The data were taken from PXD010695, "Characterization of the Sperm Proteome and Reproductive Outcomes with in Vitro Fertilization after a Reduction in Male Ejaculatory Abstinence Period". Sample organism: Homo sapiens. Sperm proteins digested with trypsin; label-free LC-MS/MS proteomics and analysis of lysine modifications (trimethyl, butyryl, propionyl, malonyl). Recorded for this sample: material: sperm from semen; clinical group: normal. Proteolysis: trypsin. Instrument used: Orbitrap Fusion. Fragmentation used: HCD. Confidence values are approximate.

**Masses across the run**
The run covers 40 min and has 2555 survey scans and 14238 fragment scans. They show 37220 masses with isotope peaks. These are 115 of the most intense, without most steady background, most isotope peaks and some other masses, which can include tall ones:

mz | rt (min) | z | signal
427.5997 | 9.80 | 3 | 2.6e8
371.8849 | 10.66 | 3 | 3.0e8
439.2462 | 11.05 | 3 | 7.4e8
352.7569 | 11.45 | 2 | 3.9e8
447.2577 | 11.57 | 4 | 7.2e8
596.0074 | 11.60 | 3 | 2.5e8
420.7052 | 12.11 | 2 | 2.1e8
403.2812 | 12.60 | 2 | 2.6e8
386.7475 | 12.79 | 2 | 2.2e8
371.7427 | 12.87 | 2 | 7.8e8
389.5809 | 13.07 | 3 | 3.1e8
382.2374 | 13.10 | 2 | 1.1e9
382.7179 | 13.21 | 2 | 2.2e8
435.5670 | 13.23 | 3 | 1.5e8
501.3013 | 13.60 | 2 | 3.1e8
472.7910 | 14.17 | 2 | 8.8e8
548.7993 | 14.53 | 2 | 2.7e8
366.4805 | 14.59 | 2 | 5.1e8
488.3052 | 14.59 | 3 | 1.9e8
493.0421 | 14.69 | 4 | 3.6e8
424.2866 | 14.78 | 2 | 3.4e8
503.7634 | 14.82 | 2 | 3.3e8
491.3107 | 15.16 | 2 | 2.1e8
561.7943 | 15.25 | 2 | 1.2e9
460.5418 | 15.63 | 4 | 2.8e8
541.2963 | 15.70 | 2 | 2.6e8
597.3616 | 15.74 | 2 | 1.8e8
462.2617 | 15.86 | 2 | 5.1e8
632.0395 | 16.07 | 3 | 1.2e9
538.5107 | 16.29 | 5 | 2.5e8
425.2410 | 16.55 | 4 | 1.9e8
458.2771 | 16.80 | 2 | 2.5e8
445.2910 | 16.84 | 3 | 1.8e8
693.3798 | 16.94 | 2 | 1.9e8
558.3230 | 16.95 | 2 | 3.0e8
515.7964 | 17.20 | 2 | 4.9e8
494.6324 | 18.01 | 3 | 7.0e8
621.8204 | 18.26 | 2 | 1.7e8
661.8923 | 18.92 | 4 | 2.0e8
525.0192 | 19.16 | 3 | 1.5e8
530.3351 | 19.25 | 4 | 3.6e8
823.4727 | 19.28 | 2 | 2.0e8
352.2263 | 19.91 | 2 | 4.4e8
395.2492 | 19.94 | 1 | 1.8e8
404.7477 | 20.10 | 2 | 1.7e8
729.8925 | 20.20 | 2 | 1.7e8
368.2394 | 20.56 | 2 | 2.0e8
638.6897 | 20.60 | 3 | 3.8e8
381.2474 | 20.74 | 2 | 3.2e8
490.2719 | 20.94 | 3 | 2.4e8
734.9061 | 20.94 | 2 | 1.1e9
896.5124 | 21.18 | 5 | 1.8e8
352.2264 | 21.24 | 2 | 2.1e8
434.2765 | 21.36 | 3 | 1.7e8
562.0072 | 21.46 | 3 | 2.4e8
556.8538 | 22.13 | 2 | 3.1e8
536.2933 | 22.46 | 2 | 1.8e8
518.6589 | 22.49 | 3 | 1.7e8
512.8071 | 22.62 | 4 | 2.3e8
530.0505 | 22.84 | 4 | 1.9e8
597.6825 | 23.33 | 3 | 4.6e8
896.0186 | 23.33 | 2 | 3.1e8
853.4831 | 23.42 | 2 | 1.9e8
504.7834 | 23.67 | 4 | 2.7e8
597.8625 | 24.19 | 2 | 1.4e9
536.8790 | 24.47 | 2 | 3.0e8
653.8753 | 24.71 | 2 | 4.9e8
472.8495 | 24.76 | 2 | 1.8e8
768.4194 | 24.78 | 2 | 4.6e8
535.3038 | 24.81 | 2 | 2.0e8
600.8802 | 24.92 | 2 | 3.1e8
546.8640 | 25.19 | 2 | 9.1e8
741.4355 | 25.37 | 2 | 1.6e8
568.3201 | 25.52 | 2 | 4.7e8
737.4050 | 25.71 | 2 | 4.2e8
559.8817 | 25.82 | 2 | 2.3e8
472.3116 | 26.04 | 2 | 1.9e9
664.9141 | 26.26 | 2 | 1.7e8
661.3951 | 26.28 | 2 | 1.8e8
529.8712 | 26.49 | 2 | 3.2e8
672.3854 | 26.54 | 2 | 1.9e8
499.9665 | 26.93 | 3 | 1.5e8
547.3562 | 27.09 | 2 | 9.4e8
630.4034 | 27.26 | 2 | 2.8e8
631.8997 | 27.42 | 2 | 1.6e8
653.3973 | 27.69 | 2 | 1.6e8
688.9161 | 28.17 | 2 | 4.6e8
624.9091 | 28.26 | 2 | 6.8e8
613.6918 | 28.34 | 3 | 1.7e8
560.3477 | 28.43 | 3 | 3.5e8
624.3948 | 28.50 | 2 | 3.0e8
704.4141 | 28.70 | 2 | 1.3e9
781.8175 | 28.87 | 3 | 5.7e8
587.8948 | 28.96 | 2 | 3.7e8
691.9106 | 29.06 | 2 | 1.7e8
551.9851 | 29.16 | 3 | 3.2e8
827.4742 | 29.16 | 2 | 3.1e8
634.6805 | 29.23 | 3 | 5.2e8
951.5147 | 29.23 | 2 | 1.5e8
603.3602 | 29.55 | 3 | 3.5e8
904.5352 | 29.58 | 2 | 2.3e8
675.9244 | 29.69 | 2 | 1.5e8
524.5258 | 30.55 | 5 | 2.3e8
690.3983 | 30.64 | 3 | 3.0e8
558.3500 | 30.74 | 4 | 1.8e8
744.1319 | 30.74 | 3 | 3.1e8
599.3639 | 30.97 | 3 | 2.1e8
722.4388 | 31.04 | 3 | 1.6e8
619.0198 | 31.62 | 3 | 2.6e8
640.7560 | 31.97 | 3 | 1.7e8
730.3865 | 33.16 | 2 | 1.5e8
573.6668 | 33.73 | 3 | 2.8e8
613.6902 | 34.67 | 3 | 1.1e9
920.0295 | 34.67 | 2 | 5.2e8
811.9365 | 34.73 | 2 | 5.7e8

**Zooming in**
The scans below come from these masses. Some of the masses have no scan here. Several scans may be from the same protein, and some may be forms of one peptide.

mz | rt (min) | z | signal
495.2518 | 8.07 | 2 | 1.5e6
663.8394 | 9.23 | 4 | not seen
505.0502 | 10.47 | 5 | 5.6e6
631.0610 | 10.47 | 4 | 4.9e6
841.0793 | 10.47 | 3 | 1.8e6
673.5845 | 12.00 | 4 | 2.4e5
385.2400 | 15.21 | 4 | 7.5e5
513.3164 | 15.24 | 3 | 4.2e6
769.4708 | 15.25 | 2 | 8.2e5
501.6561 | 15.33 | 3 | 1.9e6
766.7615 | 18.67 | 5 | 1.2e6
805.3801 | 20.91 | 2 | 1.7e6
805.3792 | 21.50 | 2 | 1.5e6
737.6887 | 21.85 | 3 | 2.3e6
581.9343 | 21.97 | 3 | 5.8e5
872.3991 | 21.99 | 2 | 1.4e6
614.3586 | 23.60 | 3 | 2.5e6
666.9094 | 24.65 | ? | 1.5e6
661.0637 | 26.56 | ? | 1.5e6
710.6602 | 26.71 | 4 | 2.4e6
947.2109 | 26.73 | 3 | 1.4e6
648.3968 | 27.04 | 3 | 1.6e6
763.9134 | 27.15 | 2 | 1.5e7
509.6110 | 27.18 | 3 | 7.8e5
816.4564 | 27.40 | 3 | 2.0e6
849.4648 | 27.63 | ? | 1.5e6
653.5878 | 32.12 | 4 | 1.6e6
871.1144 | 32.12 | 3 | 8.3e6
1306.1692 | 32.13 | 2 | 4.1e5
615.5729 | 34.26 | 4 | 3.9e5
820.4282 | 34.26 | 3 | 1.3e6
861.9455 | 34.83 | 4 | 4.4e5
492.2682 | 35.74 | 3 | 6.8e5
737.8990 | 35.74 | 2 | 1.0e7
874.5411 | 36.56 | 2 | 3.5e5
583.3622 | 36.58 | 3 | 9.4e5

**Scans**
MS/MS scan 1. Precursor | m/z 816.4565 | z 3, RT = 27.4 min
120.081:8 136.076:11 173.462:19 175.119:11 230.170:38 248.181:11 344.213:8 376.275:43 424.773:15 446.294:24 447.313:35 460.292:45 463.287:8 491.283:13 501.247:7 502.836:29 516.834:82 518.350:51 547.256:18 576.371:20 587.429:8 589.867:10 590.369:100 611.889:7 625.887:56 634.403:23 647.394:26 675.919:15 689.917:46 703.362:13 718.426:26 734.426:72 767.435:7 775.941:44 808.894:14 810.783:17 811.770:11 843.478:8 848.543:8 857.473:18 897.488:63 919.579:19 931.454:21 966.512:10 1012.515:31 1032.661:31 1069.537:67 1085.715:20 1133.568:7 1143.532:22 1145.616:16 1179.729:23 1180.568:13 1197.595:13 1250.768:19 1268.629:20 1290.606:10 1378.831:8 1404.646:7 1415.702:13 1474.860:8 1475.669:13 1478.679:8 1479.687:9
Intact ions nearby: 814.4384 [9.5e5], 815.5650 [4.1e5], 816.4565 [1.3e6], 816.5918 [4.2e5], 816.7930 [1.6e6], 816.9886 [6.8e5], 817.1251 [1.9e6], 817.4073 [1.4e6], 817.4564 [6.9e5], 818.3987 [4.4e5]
Top hit: [TMT6plex]-K[TMT6plex]FNALFAQGN[Deamidated]YSEAAK[TMT6plex]
Posterior probability: 0.99
Marked peaks:
590.369,b6²⁺
516.834,b5²⁺
734.426,y5
1069.537,y8
897.488,y6
625.887,b7²⁺
518.350,y3
689.917,b8²⁺
460.292,b4²⁺
775.941,b10²⁺
376.275,y1
230.170,whole tag
447.313,y2
1012.515,y7
1032.661,b5
647.394,y4
718.426,b9²⁺
1179.729,b6
1268.629,y10
919.579,b4
1250.768,b7
857.473,b11²⁺
810.783,precursor-NH3³⁺
424.773,b3²⁺
1180.568,y9-NH3
1197.595,y9
1415.702,y11
136.076,immonium Y
587.429,b1
1378.831,b8
848.543,b3
120.081,immonium F

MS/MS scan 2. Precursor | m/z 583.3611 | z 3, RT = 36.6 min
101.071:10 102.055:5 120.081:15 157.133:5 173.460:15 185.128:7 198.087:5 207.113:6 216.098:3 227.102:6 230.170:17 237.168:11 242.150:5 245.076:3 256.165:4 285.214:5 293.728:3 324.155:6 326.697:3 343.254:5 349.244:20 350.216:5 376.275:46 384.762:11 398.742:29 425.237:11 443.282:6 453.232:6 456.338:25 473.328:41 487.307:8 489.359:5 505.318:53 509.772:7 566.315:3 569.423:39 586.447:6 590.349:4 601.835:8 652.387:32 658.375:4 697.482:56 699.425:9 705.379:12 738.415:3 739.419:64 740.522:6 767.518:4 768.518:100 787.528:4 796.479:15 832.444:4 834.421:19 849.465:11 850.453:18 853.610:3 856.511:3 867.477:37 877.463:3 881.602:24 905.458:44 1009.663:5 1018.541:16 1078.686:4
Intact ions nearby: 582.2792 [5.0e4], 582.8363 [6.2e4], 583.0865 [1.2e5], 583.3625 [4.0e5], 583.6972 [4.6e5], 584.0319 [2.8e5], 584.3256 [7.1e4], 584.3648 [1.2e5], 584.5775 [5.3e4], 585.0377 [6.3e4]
Top hit: [TMT6plex]-LLLQAIQSFEK[TMT6plex]
Posterior probability: 0.99
Marked peaks:
768.518,b5
739.419,y4
697.482,b4
505.318,y2
376.275,y1
569.423,b3
867.477,y5
652.387,y3
456.338,b2
881.602,b6
850.453,y5-NH3
230.170,whole tag
120.081,immonium F
849.465,y5-H2O
425.237,y5-H2O²⁺
101.071,immonium Q
487.307,y2-H2O
185.128,int AI
740.522,a5
157.133,int AI-CO
1009.663,b7
343.254,b1
242.150,int LQ
102.055,immonium E
198.087,int QS-H2O
1078.686,b8-H2O
326.697,y3²⁺
216.098,int QS
853.610,a6

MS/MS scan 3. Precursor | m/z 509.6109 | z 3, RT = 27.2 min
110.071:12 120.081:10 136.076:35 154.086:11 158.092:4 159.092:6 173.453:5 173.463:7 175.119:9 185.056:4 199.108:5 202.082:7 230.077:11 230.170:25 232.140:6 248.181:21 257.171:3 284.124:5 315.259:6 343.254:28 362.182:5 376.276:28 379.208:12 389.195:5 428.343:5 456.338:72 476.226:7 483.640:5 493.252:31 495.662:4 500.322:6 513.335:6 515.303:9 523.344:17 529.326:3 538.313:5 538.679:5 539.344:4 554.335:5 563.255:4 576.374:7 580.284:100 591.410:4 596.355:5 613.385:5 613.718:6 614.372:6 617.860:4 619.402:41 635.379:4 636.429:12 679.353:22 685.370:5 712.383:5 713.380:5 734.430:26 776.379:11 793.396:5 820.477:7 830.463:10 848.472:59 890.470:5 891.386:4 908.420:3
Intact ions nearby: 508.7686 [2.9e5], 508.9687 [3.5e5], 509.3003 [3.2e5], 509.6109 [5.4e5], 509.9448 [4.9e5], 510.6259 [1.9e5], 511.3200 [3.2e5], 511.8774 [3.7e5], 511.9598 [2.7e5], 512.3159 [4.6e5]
Top hit: [TMT6plex]-LLYN[Deamidated]NVSNFGR
Posterior probability: 0.99
Marked peaks:
580.284,y5
456.338,b2
848.472,b5
619.402,b3
136.076,immonium Y
493.252,y4
343.254,b1
734.430,b4
230.170,whole tag
679.353,y6
379.208,y3
230.077,int N[Deamidated]N
120.081,immonium F
830.463,b5-H2O
175.119,y1
820.477,a5
476.226,y4-NH3
202.082,int SN
315.259,a1
232.140,y2
362.182,y3-NH3
793.396,y7
428.343,a2
563.255,y5-NH3
158.092,y1-NH3
591.410,a3
908.420,y8

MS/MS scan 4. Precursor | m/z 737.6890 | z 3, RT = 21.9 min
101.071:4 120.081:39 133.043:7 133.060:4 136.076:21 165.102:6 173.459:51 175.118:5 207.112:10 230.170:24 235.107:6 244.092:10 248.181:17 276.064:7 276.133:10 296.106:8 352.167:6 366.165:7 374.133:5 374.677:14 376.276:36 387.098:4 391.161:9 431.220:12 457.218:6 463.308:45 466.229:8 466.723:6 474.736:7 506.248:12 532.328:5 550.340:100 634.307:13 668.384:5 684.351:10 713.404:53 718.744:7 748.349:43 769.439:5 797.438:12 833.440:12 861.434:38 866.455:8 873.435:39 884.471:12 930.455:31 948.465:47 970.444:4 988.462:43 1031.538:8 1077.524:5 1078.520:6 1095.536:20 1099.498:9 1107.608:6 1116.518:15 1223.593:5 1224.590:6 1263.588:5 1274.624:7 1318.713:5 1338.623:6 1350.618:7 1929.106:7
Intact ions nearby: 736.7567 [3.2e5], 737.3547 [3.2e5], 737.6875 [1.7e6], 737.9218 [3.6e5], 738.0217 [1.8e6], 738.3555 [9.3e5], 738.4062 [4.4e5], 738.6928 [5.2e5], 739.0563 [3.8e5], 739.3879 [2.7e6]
Top hit: [TMT6plex]-EM[Oxidation]QNLSFQDC[Carbamidomethyl]YSSK[TMT6plex]
Posterior probability: 0.99
Marked peaks:
550.340,y3
713.404,y4
948.465,b6
463.308,y2
988.462,y6
748.349,b4
120.081,immonium F
873.435,y5
861.434,b5
376.276,y1
930.455,b6-H2O
230.170,whole tag
136.076,immonium Y
1095.536,b7
1116.518,y7
634.307,b3
884.471,b6-CH4SO
833.440,a5
506.248,b2
797.438,b5-CH4SO
276.133,int FQ
244.092,int QD
684.351,b4-CH4SO
207.112,int SF-CO
391.161,int FQD
1099.498,y7-NH3
1031.538,b7-CH4SO
1350.618,y9
133.043,immonium C(cam)
276.064,int DC[Carbamidomethyl]
1274.624,b9-CH4SO
1224.590,b8 13C
1078.520,b7-H2O 13C
1338.623,b9
235.107,int SF
1077.524,b7-H2O
1263.588,y8
1223.593,b8
532.328,y3-H2O
970.444,y6-H2O
101.071,immonium Q

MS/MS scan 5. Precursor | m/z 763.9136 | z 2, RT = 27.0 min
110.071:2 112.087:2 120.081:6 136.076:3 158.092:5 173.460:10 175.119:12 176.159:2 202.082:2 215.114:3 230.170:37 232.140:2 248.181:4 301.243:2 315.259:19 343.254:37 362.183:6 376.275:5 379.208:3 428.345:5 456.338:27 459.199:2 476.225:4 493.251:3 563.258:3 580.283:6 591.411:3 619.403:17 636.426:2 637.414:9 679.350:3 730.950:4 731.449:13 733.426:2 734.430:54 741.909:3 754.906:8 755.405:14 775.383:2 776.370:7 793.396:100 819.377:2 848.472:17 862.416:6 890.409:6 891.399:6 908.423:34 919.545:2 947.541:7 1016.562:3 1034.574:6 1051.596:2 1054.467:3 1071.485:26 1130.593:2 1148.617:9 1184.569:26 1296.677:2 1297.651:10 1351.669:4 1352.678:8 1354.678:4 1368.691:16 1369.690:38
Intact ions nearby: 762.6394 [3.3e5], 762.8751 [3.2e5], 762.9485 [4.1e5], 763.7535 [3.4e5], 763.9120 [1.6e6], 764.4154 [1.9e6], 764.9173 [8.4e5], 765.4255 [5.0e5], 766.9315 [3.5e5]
The same neutral mass as scan 3, at another charge and at about the same time. Shared peaks include scan 3's y1, y2, y3, y4, y5, y6, y7 and y8.
Top hit: [TMT6plex]-LLYN[Deamidated]NVSNFGR
Posterior probability: 0.99
Marked peaks:
793.396,y7
734.430,b4
343.254,b1
230.170,whole tag
908.423,y8
456.338,b2
1184.569,y10
1071.485,y9
315.259,a1
848.472,b5
619.403,b3
755.405,precursor-NH3²⁺
175.119,y1
1148.617,b8
754.906,precursor-H2O²⁺
776.370,y7-NH3
947.541,b6
891.399,y8-NH3
1034.574,b7
120.081,immonium F
890.409,y8-H2O
362.183,y3-NH3
580.283,y5
428.345,a2
158.092,y1-NH3
476.225,y4-NH3
215.114,y2-NH3
136.076,immonium Y
591.411,a3
1016.562,b7-H2O
679.350,y6
379.208,y3
493.251,y4
1054.467,y9-NH3
563.258,y5-NH3
202.082,int SN
919.545,a6
112.087,immonium R-NH3
232.140,y2
775.383,y7-H2O

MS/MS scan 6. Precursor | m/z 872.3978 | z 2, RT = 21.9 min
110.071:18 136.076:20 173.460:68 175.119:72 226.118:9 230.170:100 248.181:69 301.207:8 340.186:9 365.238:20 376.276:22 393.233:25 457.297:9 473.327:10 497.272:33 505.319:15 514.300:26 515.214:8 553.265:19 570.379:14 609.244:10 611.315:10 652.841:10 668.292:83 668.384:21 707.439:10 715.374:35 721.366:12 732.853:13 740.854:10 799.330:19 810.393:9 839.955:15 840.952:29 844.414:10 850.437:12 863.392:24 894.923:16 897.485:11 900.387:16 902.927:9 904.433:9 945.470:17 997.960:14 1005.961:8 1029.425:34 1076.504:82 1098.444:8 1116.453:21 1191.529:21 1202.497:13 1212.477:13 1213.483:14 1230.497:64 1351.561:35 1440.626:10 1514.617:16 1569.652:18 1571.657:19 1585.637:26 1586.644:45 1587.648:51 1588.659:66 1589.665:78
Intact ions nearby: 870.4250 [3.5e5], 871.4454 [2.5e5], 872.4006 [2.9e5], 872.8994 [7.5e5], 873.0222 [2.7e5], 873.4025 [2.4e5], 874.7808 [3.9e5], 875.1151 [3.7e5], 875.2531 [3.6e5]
Top hit: [TMT6plex]-YC[Carbamidomethyl]DMTESNPLER
Posterior probability: 0.99
Marked peaks:
230.170,whole tag
668.292,b3
1076.504,y9
175.119,y1
1230.497,b8
1351.561,y11
715.374,y6
1029.425,b6
497.272,y4-NH3
514.300,y4
393.233,b1
863.392,precursor-H2O²⁺
1116.453,b7
1191.529,y10
136.076,immonium Y
365.238,a1
553.265,b2
799.330,b4
945.470,y8
900.387,b5
1213.483,b8-NH3
1202.497,a8
1212.477,b8-H2O
844.414,y7
611.315,y5-NH3
1440.626,b10
340.186,int PLE
1098.444,b7-H2O

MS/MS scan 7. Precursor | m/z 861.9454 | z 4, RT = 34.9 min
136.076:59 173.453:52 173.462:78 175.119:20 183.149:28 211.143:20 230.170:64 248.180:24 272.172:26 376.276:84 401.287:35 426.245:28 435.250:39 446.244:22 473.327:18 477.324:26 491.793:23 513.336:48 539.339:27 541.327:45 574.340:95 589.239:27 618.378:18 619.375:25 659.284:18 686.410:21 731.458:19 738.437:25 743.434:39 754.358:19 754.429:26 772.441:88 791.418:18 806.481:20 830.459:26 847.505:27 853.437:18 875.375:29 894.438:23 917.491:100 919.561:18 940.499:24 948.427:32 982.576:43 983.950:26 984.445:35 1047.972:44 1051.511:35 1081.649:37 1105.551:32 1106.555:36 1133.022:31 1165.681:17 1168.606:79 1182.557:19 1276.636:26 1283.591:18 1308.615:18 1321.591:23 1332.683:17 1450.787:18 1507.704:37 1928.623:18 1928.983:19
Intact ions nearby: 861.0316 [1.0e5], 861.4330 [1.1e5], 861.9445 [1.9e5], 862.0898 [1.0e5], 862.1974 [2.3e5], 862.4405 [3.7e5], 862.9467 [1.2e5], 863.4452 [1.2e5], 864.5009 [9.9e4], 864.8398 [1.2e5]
Top hit: [TMT6plex]-SGTVPTPLVVGLGAAC[Carbamidomethyl]EVAQQEMEYDHK[TMT6plex]
Posterior probability: 0.99
Marked peaks:
574.340,b4
772.441,b6
376.276,y1
230.170,whole tag
136.076,immonium Y
513.336,y2
1047.972,y16²⁺
982.576,b8
1081.649,b9
1507.704,y10
1051.511,y6
984.445,y14²⁺ 13C
948.427,y13²⁺
1133.022,y18²⁺
983.950,y14²⁺
754.429,b6-H2O
1182.557,y19²⁺
754.358,y10²⁺
1308.615,y8
791.418,y4

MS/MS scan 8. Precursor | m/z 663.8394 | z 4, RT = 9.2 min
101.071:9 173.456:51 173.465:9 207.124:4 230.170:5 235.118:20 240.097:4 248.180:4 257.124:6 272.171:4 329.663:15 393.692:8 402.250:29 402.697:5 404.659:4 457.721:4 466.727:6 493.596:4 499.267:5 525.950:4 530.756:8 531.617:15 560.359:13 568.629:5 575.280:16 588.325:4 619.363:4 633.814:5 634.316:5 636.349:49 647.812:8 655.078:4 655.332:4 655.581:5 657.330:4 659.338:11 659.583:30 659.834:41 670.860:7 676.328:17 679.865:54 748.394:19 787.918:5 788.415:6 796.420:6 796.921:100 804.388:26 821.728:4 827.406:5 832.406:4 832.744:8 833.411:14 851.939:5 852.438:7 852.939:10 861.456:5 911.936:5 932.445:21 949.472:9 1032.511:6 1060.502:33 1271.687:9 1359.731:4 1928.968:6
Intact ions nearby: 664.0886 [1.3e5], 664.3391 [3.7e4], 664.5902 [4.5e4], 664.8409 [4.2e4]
Top hit: [TMT6plex]-GC[Carbamidomethyl]QTQQQPHSPQNESRPSK[TMT6plex]
Posterior probability: 0.99
Marked peaks:
796.921,y12²⁺
679.865,y10²⁺
636.349,y9²⁺
659.834,precursor-NH3⁴⁺ 13C
1060.502,b7
659.583,precursor-NH3⁴⁺
402.250,y5²⁺
804.388,b5
932.445,b6
235.118,int PH
748.394,y11²⁺
676.328,b4
575.280,b3
531.617,y12³⁺
560.359,y3
659.338,precursor-H2O⁴⁺
852.939,y13-NH3²⁺ 13C
1271.687,y9
101.071,immonium Q
647.812,b9²⁺
670.860,y10-H2O²⁺
852.438,y13-NH3²⁺
788.415,y12-NH3²⁺
257.124,int QQ
1032.511,a7
499.267,y11³⁺
787.918,y12-H2O²⁺
851.939,y13-H2O²⁺
230.170,whole tag
272.171,y3-NH3²⁺
207.124,int PH-CO

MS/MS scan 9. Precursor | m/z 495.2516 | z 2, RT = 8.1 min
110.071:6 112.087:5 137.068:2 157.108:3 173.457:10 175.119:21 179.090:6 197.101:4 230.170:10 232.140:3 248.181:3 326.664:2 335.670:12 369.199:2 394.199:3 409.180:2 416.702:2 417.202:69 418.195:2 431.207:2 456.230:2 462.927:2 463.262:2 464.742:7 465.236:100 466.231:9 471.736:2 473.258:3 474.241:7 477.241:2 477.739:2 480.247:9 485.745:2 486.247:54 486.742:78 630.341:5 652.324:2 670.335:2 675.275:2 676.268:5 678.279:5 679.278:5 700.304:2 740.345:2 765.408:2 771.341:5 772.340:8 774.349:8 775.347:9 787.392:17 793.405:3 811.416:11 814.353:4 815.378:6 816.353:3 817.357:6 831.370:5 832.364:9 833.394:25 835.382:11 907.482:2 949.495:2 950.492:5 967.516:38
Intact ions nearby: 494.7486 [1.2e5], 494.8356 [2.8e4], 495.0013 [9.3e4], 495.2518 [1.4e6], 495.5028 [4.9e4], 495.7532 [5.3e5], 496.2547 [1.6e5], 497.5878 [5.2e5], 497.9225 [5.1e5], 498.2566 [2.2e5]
Top hit: unassigned

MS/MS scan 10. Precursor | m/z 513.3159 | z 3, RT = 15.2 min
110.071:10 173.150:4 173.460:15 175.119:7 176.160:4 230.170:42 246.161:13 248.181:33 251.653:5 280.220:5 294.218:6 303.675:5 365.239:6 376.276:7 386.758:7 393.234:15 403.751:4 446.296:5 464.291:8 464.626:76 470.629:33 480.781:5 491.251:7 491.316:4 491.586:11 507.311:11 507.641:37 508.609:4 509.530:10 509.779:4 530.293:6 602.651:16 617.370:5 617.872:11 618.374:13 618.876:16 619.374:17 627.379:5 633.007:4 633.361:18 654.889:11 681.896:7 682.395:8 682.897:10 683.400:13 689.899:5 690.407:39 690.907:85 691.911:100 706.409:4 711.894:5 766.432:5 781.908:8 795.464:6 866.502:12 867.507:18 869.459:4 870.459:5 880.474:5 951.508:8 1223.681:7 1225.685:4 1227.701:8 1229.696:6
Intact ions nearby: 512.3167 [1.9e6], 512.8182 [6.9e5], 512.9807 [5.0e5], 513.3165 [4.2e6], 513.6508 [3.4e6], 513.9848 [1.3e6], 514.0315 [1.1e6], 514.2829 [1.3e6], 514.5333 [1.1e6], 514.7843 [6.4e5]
Top hit: [TMT6plex]-K[TMT6plex]ANFK[TMT6plex]DQ
Posterior probability: 0.90
Marked peaks:
230.170,whole tag
507.641,precursor-NH3³⁺
507.311,precursor-H2O³⁺
951.508,y6
386.758,b3²⁺
294.218,b1²⁺
880.474,y5
766.432,y4

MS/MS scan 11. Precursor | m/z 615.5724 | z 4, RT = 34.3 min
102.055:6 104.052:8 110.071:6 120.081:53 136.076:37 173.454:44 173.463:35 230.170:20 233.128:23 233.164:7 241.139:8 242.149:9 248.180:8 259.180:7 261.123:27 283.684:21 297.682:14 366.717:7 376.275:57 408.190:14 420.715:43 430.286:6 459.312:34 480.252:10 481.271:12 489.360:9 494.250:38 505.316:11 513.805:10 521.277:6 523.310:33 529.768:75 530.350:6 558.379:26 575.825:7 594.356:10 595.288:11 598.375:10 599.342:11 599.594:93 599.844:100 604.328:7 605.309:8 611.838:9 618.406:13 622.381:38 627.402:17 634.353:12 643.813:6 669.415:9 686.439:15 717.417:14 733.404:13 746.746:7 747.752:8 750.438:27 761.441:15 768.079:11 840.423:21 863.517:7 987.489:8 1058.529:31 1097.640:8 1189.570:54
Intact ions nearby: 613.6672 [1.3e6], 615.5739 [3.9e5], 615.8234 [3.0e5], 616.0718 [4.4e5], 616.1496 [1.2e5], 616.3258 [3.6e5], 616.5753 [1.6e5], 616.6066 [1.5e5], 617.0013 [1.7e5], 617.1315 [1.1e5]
Top hit: [TMT6plex]-HNIMDFAMPYFIQVM[Oxidation]K[TMT6plex]
Posterior probability: 0.99
Marked peaks:
529.768,b7²⁺
376.275,y1
1189.570,b8
120.081,immonium F
420.715,b5²⁺
494.250,b6²⁺
622.381,y3
136.076,immonium Y
459.312,y2-CH4SO
523.310,y2
1058.529,b7
261.123,int PY
750.438,y4
558.379,y3-CH4SO
233.128,int PY-CO
840.423,b5
230.170,whole tag
686.439,y4-CH4SO
408.190,int PYF
297.682,b3²⁺
733.404,y4-NH3
481.271,b2
595.288,b8²⁺
594.356,b3
242.149,int IQ
104.052,immonium M
987.489,b6
241.139,b2²⁺
863.517,y5
521.277,int PYFI
643.813,b9²⁺
110.071,immonium H

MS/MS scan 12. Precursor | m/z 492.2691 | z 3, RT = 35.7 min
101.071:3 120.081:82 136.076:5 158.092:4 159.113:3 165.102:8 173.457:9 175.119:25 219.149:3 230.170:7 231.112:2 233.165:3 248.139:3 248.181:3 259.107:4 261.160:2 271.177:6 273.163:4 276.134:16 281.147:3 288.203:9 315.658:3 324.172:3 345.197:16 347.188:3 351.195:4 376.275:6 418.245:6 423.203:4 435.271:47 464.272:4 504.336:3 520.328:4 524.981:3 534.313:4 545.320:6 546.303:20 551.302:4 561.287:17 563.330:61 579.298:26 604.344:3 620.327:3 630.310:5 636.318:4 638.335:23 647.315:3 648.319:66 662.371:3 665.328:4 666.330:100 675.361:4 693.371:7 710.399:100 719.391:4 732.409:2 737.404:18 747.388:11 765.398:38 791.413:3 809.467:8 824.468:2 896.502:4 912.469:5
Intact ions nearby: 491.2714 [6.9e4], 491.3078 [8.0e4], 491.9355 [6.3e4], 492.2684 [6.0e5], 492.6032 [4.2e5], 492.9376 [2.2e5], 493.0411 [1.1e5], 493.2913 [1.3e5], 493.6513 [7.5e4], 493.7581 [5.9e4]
Top hit: [TMT6plex]-DFSSVFQFLR
Posterior probability: 0.99
Marked peaks:
666.330,b4
710.399,y5
120.081,immonium F
648.319,b4-H2O
563.330,y4
435.271,y3
765.398,b5
579.298,b3
175.119,y1
638.335,a4
546.303,y4-NH3
737.404,a5
561.287,b3-H2O
276.134,int FQ
345.197,b1
747.388,b5-H2O
288.203,y2
809.467,y6
693.371,y5-NH3
230.170,whole tag
271.177,y2-NH3
545.320,y4-H2O
418.245,y3-NH3
912.469,b6
464.272,a2
423.203,int FQF
896.502,y7
551.302,a3
158.092,y1-NH3
233.165,int FL-CO
101.071,immonium Q
347.188,y5-NH3²⁺
248.139,int FQ-CO
261.160,int FL

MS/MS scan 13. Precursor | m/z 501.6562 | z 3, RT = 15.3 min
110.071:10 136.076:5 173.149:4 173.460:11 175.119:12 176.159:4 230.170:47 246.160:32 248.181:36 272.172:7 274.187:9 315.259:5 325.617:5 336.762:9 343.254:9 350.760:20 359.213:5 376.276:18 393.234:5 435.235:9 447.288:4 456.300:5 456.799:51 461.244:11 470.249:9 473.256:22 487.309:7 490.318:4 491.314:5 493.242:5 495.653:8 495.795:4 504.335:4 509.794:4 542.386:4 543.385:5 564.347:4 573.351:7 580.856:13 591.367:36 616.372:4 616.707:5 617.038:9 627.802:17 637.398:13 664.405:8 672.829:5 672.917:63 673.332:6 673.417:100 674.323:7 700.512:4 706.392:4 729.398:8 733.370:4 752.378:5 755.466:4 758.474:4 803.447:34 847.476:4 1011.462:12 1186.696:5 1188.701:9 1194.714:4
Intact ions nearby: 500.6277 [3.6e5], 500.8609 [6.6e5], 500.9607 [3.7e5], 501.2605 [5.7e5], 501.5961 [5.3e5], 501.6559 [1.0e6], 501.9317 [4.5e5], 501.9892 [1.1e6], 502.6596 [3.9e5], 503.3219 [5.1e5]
Top hit: [TMT6plex]-LK[TMT6plex]PDTNK[TMT6plex]
Posterior probability: 0.99
Marked peaks:
456.799,b4²⁺
230.170,whole tag
591.367,y3
803.447,y5
350.760,b2²⁺
376.276,y1
580.856,y6²⁺
343.254,b1
495.653,precursor-H2O³⁺
573.351,y3-H2O
315.259,a1
564.347,b6²⁺
706.392,y4
490.318,y2
700.512,b2

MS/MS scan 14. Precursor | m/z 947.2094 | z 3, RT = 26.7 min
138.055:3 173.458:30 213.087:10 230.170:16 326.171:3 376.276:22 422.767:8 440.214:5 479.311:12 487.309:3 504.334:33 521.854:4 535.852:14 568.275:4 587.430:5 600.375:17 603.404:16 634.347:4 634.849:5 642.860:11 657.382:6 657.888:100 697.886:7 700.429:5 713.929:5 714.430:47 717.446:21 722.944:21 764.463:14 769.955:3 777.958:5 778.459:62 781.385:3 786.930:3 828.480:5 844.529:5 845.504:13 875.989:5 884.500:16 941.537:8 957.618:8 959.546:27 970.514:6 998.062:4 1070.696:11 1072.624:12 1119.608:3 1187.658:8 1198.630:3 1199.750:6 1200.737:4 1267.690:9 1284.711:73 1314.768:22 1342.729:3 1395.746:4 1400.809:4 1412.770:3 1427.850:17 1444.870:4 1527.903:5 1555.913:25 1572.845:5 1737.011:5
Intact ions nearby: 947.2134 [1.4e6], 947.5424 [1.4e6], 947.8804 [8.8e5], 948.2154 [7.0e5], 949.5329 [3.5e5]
Top hit: [TMT6plex]-K[TMT6plex]QELIEDLQPDINQNVQK[TMT6plex]
Posterior probability: 0.99
Marked peaks:
657.888,b7²⁺
1284.711,y9
778.459,b9²⁺
714.430,b8²⁺
504.334,y2
959.546,y6
1555.913,b9
376.276,y1
1314.768,b7
717.446,y4
600.375,b6²⁺
1427.850,b8
884.500,b11²⁺
603.404,y3
230.170,whole tag
535.852,b5²⁺
845.504,y5
479.311,b4²⁺
1072.624,y7
642.860,y9²⁺
1070.696,b5
213.087,int PD
1267.690,y9-NH3
957.618,b4
941.537,precursor-NH3³⁺
1187.658,y8
422.767,b3²⁺
697.886,y10-H2O²⁺
1199.750,b6
844.529,b3
875.989,b11-NH3²⁺
828.480,y5-NH3
440.214,int PDIN
634.849,y9-NH3²⁺ 13C
587.430,b1
1395.746,y10-NH3
634.347,y9-NH3²⁺
568.275,int PDINQ
998.062,b13²⁺
1412.770,y10
487.309,y2-NH3
326.171,int PDI

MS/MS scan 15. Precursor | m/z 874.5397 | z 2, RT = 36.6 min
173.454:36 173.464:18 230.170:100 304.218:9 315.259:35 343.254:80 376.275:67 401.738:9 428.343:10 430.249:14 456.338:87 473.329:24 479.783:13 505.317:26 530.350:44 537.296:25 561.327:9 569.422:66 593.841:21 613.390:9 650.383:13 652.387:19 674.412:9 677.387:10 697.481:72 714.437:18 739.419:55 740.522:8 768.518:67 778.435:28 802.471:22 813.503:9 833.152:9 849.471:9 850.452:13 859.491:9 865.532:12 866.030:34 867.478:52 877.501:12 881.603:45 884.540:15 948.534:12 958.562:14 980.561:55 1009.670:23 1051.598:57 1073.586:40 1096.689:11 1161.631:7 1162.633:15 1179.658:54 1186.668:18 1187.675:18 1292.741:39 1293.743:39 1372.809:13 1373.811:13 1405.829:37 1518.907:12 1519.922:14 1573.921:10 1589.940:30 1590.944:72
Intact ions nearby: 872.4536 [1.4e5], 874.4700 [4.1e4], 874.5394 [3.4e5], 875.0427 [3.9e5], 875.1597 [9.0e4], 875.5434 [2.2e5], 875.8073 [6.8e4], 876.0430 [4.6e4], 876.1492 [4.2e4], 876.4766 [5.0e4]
The same neutral mass as scan 2, in a different charge state and at about the same time. The peaks in common include that scan's b5, b6, b7, y1, y2, y3, y4 and y5.
Top hit: [TMT6plex]-LLLQAIQSFEK[TMT6plex]
Posterior probability: 0.99
Marked peaks:
230.170,whole tag
456.338,b2
343.254,b1
697.481,b4
768.518,b5
376.275,y1
569.422,b3
1051.598,y7
980.561,y6
739.419,y4
1179.658,y8
867.478,y5
881.603,b6
1293.743,y9 13C
1292.741,y9
1405.829,y10
315.259,a1
866.030,precursor-NH3²⁺
505.317,y2
1009.670,b7
652.387,y3
1162.633,y8-NH3
1373.811,b10 13C
1372.809,b10
850.452,y5-NH3
865.532,precursor-H2O²⁺
1096.689,b8
428.343,a2
849.471,y5-H2O
740.522,a5

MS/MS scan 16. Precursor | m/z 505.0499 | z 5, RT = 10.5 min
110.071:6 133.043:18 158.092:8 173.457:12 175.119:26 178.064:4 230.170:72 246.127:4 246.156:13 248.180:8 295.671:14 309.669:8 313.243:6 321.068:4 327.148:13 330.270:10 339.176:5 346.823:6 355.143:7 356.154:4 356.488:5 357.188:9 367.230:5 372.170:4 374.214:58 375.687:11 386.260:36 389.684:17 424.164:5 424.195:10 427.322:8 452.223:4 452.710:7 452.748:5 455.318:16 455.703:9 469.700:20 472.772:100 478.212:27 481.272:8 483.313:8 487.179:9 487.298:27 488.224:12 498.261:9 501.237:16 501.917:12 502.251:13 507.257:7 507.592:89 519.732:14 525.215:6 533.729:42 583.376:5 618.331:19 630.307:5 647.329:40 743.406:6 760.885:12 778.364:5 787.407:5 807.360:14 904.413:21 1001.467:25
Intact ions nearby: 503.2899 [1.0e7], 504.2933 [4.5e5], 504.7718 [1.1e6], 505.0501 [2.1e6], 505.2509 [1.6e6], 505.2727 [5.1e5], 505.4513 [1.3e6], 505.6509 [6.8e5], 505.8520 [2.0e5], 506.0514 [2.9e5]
Top hit: [TMT6plex]-HNHC[Carbamidomethyl]C[Carbamidomethyl]QPK[TMT6plex]PPC[Carbamidomethyl]C[Carbamidomethyl]IQAR
Posterior probability: 0.99
Marked peaks:
507.592,b8³⁺
230.170,whole tag
374.214,y3
533.729,b6²⁺
647.329,y5
487.298,y4
175.119,y1
1001.467,y8
904.413,y7
469.700,b5²⁺
618.331,b3
133.043,immonium C(cam)
389.684,b4²⁺
501.237,y8²⁺
455.318,int PK[TMT6plex]
807.360,y6
246.156,y2
760.885,b8²⁺
357.188,y3-NH3
309.669,b3²⁺
481.272,b2
427.322,int PK[TMT6plex]-CO
158.092,y1-NH3
355.143,int PPC[Carbamidomethyl]
452.710,y7²⁺
110.071,immonium H
525.215,b6-NH3²⁺
743.406,int C[Carbamidomethyl]QPK[TMT6plex]
583.376,int QPK[TMT6plex]
630.307,y5-NH3
367.230,b1
356.488,b6³⁺ 13C
778.364,b4
356.154,b6³⁺
321.068,int C[Carbamidomethyl]C[Carbamidomethyl]

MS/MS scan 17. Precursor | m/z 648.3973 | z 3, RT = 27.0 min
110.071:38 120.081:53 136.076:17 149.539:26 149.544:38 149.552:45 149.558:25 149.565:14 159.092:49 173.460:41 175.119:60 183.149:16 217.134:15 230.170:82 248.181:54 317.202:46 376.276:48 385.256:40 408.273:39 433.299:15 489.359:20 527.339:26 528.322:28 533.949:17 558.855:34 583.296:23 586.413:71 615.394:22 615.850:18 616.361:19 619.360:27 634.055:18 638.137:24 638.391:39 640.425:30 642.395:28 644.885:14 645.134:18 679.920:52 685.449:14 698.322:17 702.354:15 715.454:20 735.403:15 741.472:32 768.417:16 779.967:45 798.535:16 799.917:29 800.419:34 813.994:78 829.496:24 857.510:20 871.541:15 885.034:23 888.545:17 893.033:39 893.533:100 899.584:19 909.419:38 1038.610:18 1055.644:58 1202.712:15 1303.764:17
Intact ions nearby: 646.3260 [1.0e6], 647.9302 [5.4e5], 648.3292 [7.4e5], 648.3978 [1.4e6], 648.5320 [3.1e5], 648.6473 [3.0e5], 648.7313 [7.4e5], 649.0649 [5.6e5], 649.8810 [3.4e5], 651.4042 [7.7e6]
Top hit: [TMT6plex]-SPLLTFPSK[TMT6plex]EPLR
Posterior probability: 0.99
Marked peaks:
230.170,whole tag
813.994,y12²⁺
175.119,y1
1055.644,y7
120.081,immonium F
317.202,b1
779.967,b10²⁺
385.256,y3
741.472,b5
640.425,b4
642.395,precursor-H2O³⁺
528.322,y7²⁺
527.339,b3
885.034,b12²⁺
1038.610,y7-NH3
888.545,b6
1303.764,y9
1202.712,y8

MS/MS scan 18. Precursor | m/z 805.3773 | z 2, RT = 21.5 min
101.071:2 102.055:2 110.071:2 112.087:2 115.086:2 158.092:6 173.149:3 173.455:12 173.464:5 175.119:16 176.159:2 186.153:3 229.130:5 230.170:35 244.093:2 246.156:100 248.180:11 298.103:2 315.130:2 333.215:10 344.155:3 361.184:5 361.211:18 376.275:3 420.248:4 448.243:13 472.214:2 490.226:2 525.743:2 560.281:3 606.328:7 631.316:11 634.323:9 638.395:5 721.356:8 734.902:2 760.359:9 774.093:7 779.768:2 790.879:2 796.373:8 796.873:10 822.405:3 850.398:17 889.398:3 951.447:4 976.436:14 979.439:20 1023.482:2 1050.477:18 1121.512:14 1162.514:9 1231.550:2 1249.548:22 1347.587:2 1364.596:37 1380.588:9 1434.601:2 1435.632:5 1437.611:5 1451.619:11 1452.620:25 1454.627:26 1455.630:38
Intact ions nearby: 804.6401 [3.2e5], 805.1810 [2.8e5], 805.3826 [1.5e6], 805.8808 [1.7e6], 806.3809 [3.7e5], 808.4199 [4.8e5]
Top hit: [TMT6plex]-MSWSEEAAQN[Deamidated]AR
Posterior probability: 0.99
Marked peaks:
246.156,y2
1364.596,b10
230.170,whole tag
979.439,b6
1050.477,b7
361.211,b1
850.398,b5
175.119,y1
976.436,y9
1121.512,b8
448.243,b2
631.316,y6
796.873,precursor-H2O²⁺ 13C
333.215,a1
1162.514,y10
760.359,y7
634.323,b3
796.373,precursor-H2O²⁺
721.356,b4
606.328,a3
158.092,y1-NH3
361.184,y3
229.130,y2-NH3
1435.632,b11
951.447,a6
420.248,a2
889.398,y8
822.405,a5
344.155,y3-NH3
560.281,y5
244.093,int QN[Deamidated]
112.087,immonium R-NH3
315.130,int AQN[Deamidated]
102.055,immonium E
101.071,immonium Q
472.214,y4-NH3

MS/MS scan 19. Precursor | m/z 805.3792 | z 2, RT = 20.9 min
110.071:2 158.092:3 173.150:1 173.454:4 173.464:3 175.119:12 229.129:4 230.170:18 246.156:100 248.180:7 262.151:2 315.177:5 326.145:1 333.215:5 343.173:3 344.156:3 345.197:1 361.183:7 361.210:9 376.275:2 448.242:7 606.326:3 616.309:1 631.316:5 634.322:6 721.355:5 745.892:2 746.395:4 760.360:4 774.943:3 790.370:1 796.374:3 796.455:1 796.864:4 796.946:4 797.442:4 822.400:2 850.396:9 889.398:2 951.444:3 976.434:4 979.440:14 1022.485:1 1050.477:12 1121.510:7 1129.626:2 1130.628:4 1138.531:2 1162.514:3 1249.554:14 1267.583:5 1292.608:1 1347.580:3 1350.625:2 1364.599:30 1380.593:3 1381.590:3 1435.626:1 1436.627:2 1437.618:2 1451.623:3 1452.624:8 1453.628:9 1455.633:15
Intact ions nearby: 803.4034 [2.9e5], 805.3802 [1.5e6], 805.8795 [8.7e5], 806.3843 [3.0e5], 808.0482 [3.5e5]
Same precursor as scan 18. The peaks in common include that scan's y1, y2, y3, y6, y7, y8, y9 and y10.
Top hit: [TMT6plex]-MSWSEEAAQN[Deamidated]AR
Posterior probability: 0.99
Marked peaks:
246.156,y2
1364.599,b10
230.170,whole tag
979.440,b6
175.119,y1
1050.477,b7
361.210,b1
850.396,b5
1121.510,b8
361.183,y3
448.242,b2
634.322,b3
631.316,y6
333.215,a1
721.355,b4
229.129,y2-NH3
976.434,y9
796.864,precursor-NH3²⁺
760.360,y7
1162.514,y10
606.326,a3
158.092,y1-NH3
344.156,y3-NH3
343.173,y3-H2O
951.444,a6
796.374,precursor-H2O²⁺
1347.580,b10-NH3
1436.627,b11 13C
889.398,y8
822.400,a5
1022.485,a7
1435.626,b11
616.309,b3-H2O

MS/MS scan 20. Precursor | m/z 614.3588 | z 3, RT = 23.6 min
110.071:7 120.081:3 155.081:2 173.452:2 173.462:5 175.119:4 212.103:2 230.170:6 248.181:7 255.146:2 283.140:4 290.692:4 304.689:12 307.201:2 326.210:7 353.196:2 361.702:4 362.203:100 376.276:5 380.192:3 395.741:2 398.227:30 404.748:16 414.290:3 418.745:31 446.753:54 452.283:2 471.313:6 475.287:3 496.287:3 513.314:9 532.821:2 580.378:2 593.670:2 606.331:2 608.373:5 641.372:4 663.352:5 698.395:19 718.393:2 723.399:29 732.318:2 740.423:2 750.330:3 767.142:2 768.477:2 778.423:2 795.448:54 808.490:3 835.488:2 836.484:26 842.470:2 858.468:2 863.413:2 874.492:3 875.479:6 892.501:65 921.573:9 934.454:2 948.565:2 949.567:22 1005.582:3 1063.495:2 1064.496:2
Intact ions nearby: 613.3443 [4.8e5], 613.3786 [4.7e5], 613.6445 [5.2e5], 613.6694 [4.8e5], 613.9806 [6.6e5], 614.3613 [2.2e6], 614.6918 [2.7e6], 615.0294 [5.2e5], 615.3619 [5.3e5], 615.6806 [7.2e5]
Top hit: [TMT6plex]-ALGHDLLPPGGAPAGLR
Posterior probability: 0.99
Marked peaks:
362.203,b5²⁺
892.501,y10
446.753,y10²⁺
795.448,y9
418.745,b6²⁺
398.227,y9²⁺
723.399,b5
836.484,b6
949.567,b7
698.395,y8
304.689,b4²⁺
513.314,y5
921.573,a7
110.071,immonium H
471.313,b3
230.170,whole tag
875.479,y10-NH3
608.373,b4
641.372,y7
175.119,y1
283.140,int PGGA
414.290,b2
808.490,a6
1005.582,y11
475.287,b7²⁺
380.192,int PPGGA
496.287,y5-NH3
353.196,b5-H2O²⁺
778.423,y9-NH3
155.081,int PG
580.378,a4
212.103,int PGG

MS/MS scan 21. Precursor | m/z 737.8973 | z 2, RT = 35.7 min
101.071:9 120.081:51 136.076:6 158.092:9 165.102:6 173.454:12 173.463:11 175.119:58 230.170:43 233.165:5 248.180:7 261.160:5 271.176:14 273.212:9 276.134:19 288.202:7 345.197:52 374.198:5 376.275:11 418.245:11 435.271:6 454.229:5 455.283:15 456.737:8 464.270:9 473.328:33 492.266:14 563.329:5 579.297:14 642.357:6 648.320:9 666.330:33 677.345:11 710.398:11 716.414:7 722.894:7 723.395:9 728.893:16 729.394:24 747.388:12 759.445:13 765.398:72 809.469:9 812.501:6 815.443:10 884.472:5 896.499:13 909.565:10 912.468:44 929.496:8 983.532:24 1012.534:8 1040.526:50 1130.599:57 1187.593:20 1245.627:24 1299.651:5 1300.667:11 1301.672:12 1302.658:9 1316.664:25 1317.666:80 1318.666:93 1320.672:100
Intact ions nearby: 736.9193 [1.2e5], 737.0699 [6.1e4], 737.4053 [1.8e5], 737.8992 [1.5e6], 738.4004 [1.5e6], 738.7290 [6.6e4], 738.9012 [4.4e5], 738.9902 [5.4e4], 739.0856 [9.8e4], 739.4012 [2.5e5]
The same neutral mass as scan 12, in a different charge state and at about the same time. The peaks in common include that scan's b6, y1, y2, y3, y4, y5, y6 and y7.
Top hit: [TMT6plex]-DFSSVFQFLR
Posterior probability: 0.99
Marked peaks:
765.398,b5
175.119,y1
1130.599,y9
345.197,b1
120.081,immonium F
1040.526,b7
912.468,b6
230.170,whole tag
666.330,b4
983.532,y8
729.394,precursor-H2O²⁺ 13C
1187.593,b8
276.134,int FQ
728.893,precursor-H2O²⁺
271.176,y2-NH3
492.266,b2
579.297,b3
896.499,y7
1301.672,b9 13C
747.388,b5-H2O
710.398,y5
1300.667,b9
418.245,y3-NH3
464.270,a2
809.469,y6
158.092,y1-NH3
648.320,b4-H2O
101.071,immonium Q
1012.534,a7
288.202,y2
435.271,y3
884.472,a6
233.165,int FL-CO
563.329,y4
261.160,int FL

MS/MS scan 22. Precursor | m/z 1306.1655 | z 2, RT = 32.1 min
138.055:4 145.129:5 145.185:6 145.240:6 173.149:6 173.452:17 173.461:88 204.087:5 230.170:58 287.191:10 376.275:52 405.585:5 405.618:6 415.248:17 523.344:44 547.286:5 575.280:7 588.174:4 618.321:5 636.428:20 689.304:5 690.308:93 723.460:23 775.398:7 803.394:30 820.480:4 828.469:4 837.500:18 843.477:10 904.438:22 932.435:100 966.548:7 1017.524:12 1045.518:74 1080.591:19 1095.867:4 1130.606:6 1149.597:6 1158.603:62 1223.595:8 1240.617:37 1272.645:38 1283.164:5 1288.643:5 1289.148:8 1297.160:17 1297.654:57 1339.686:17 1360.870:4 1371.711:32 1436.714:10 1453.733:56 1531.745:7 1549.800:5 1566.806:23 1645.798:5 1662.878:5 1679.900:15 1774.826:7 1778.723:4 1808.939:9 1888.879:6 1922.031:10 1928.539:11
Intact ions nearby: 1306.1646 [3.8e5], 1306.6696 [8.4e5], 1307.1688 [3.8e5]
Top hit: [TMT6plex]-GQC[Carbamidomethyl]DLELINVC[Carbamidomethyl]NENSLFK[TMT6plex]
Posterior probability: 0.99
Marked peaks:
932.435,b6
690.308,b4
1045.518,b7
1158.603,b8
230.170,whole tag
1297.654,precursor-NH3²⁺
1453.733,y10
376.275,y1
523.344,y2
1272.645,b9
1240.617,y8
1371.711,b10
803.394,b5
723.460,y4
1566.806,y11
904.438,a6
636.428,y3
1080.591,y7
837.500,y5
1339.686,y9
1297.160,precursor-H2O²⁺
415.248,b2
1679.900,y12
1017.524,a7
1436.714,y10-NH3
1922.031,y14
287.191,b1
1808.939,y13
1223.595,y8-NH3
1531.745,b11
775.398,y11-NH3²⁺
1774.826,b13
575.280,b3
966.548,y6
1130.606,a8
1888.879,b14
1645.798,b12
1549.800,y11-NH3
1662.878,y12-NH3
547.286,a3
820.480,y5-NH3

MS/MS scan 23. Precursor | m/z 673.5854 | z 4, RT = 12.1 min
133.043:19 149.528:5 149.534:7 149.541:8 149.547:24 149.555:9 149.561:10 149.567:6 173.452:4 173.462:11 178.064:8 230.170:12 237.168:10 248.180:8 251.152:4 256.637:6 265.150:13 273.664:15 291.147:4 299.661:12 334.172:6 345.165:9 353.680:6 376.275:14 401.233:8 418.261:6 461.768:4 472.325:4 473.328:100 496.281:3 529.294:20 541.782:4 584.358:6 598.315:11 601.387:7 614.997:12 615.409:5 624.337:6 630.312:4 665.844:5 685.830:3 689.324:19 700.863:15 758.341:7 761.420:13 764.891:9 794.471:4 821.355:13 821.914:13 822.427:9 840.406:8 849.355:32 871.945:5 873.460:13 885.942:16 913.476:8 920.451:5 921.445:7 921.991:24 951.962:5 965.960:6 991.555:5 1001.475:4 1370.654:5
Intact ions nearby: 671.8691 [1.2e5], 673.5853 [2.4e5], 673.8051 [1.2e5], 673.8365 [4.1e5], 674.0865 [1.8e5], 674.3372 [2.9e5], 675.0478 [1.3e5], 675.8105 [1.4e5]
Top hit: [TMT6plex]-GNQC[Carbamidomethyl]C[Carbamidomethyl]PPK[TMT6plex]QNQC[Carbamidomethyl]C[Carbamidomethyl]QPK[TMT6plex]
Posterior probability: 0.99
Marked peaks:
473.328,y2
849.355,b5
921.991,y11²⁺
529.294,b3
133.043,immonium C(cam)
689.324,b4
885.942,b11²⁺
700.863,b8²⁺
376.275,y1
821.355,a5
873.460,y10²⁺
821.914,b10²⁺
761.420,y4
614.997,y11³⁺
230.170,whole tag
237.168,y2²⁺
764.891,b9²⁺
913.476,y11-NH3²⁺
401.233,b2
601.387,y3
921.445,y5
965.960,b12²⁺
584.358,y3-NH3
794.471,int PPK[TMT6plex]QN

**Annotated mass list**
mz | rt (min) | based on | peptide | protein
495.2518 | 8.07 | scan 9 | unassigned | -
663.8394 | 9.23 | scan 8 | [TMT6plex]-GC[Carbamidomethyl]QTQQQPHSPQNESRPSK[TMT6plex] | SMCP
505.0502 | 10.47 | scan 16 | [TMT6plex]-HNHC[Carbamidomethyl]C[Carbamidomethyl]QPK[TMT6plex]PPC[Carbamidomethyl]C[Carbamidomethyl]IQAR | SMCP
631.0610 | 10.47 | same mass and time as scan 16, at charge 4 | [TMT6plex]-HNHC[Carbamidomethyl]C[Carbamidomethyl]QPK[TMT6plex]PPC[Carbamidomethyl]C[Carbamidomethyl]IQAR | SMCP
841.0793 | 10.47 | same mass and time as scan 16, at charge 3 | [TMT6plex]-HNHC[Carbamidomethyl]C[Carbamidomethyl]QPK[TMT6plex]PPC[Carbamidomethyl]C[Carbamidomethyl]IQAR | SMCP
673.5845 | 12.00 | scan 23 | [TMT6plex]-GNQC[Carbamidomethyl]C[Carbamidomethyl]PPK[TMT6plex]QNQC[Carbamidomethyl]C[Carbamidomethyl]QPK[TMT6plex] | SMCP
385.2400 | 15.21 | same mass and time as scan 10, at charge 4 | [TMT6plex]-K[TMT6plex]ANFK[TMT6plex]DQ | ECHS1
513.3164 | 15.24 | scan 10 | [TMT6plex]-K[TMT6plex]ANFK[TMT6plex]DQ | ECHS1
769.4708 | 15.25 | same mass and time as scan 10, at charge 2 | [TMT6plex]-K[TMT6plex]ANFK[TMT6plex]DQ | ECHS1
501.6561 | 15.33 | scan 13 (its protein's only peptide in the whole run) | [TMT6plex]-LK[TMT6plex]PDTNK[TMT6plex] | THAP4 (rests on one peptide)
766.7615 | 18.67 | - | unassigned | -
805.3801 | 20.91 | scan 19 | [TMT6plex]-MSWSEEAAQN[Deamidated]AR | CRISP1
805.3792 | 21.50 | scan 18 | [TMT6plex]-MSWSEEAAQN[Deamidated]AR | CRISP1
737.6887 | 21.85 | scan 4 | [TMT6plex]-EM[Oxidation]QNLSFQDC[Carbamidomethyl]YSSK[TMT6plex] | ECHS1
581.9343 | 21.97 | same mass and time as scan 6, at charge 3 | [TMT6plex]-YC[Carbamidomethyl]DMTESNPLER | CRISP1
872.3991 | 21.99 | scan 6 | [TMT6plex]-YC[Carbamidomethyl]DMTESNPLER | CRISP1
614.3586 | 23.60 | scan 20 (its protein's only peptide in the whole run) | [TMT6plex]-ALGHDLLPPGGAPAGLR | DPYS (rests on one peptide)
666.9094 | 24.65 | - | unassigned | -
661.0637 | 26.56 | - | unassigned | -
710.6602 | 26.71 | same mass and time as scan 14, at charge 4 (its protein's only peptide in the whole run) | [TMT6plex]-K[TMT6plex]QELIEDLQPDINQNVQK[TMT6plex] | HOOK1 (rests on one peptide)
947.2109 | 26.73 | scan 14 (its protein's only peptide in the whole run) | [TMT6plex]-K[TMT6plex]QELIEDLQPDINQNVQK[TMT6plex] | HOOK1 (rests on one peptide)
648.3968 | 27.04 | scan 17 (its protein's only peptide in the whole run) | [TMT6plex]-SPLLTFPSK[TMT6plex]EPLR | PI4KA (rests on one peptide)
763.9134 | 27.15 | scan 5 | [TMT6plex]-LLYN[Deamidated]NVSNFGR | CLTC
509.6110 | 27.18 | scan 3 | [TMT6plex]-LLYN[Deamidated]NVSNFGR | CLTC
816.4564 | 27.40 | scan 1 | [TMT6plex]-K[TMT6plex]FNALFAQGN[Deamidated]YSEAAK[TMT6plex] | CLTC
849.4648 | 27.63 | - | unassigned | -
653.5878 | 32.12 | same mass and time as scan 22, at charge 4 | [TMT6plex]-GQC[Carbamidomethyl]DLELINVC[Carbamidomethyl]NENSLFK[TMT6plex] | CLTC
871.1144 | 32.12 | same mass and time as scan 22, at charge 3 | [TMT6plex]-GQC[Carbamidomethyl]DLELINVC[Carbamidomethyl]NENSLFK[TMT6plex] | CLTC
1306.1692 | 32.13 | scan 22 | [TMT6plex]-GQC[Carbamidomethyl]DLELINVC[Carbamidomethyl]NENSLFK[TMT6plex] | CLTC
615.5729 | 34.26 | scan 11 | [TMT6plex]-HNIMDFAMPYFIQVM[Oxidation]K[TMT6plex] | CLTC
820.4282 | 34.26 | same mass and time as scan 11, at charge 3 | [TMT6plex]-HNIMDFAMPYFIQVM[Oxidation]K[TMT6plex] | CLTC
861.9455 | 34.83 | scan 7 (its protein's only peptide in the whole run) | [TMT6plex]-SGTVPTPLVVGLGAAC[Carbamidomethyl]EVAQQEMEYDHK[TMT6plex] | NFS1 (rests on one peptide)
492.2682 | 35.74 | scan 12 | [TMT6plex]-DFSSVFQFLR | HIBADH
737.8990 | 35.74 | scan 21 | [TMT6plex]-DFSSVFQFLR | HIBADH
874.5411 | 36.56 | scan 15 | [TMT6plex]-LLLQAIQSFEK[TMT6plex] | IKBKB
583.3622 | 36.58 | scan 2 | [TMT6plex]-LLLQAIQSFEK[TMT6plex] | IKBKB

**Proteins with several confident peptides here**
- Scans 1, 3, 5, 11 and 22: 4 peptides of Clathrin heavy chain 1 (CLTC, Q00610). These scans cover residues 367-382, 924-941, 1216-1226 and 1589-1604 of its 1675 residues.
- Scans 4 and 10: 2 peptides of Enoyl-CoA hydratase, mitochondrial (ECHS1, P30084). These scans cover residues 102-115 and 284-290 of its 290 residues.
- Scans 6, 18 and 19: 2 peptides of Cysteine-rich secretory protein 1 (CRISP1, P54107). These scans cover residues 65-76 and 81-92 of its 249 residues.
- Scans 8, 16 and 23: 3 peptides of Sperm mitochondrial-associated cysteine-rich protein (SMCP, P49901). These scans cover residues 31-46, 55-70 and 98-116 of its 116 residues.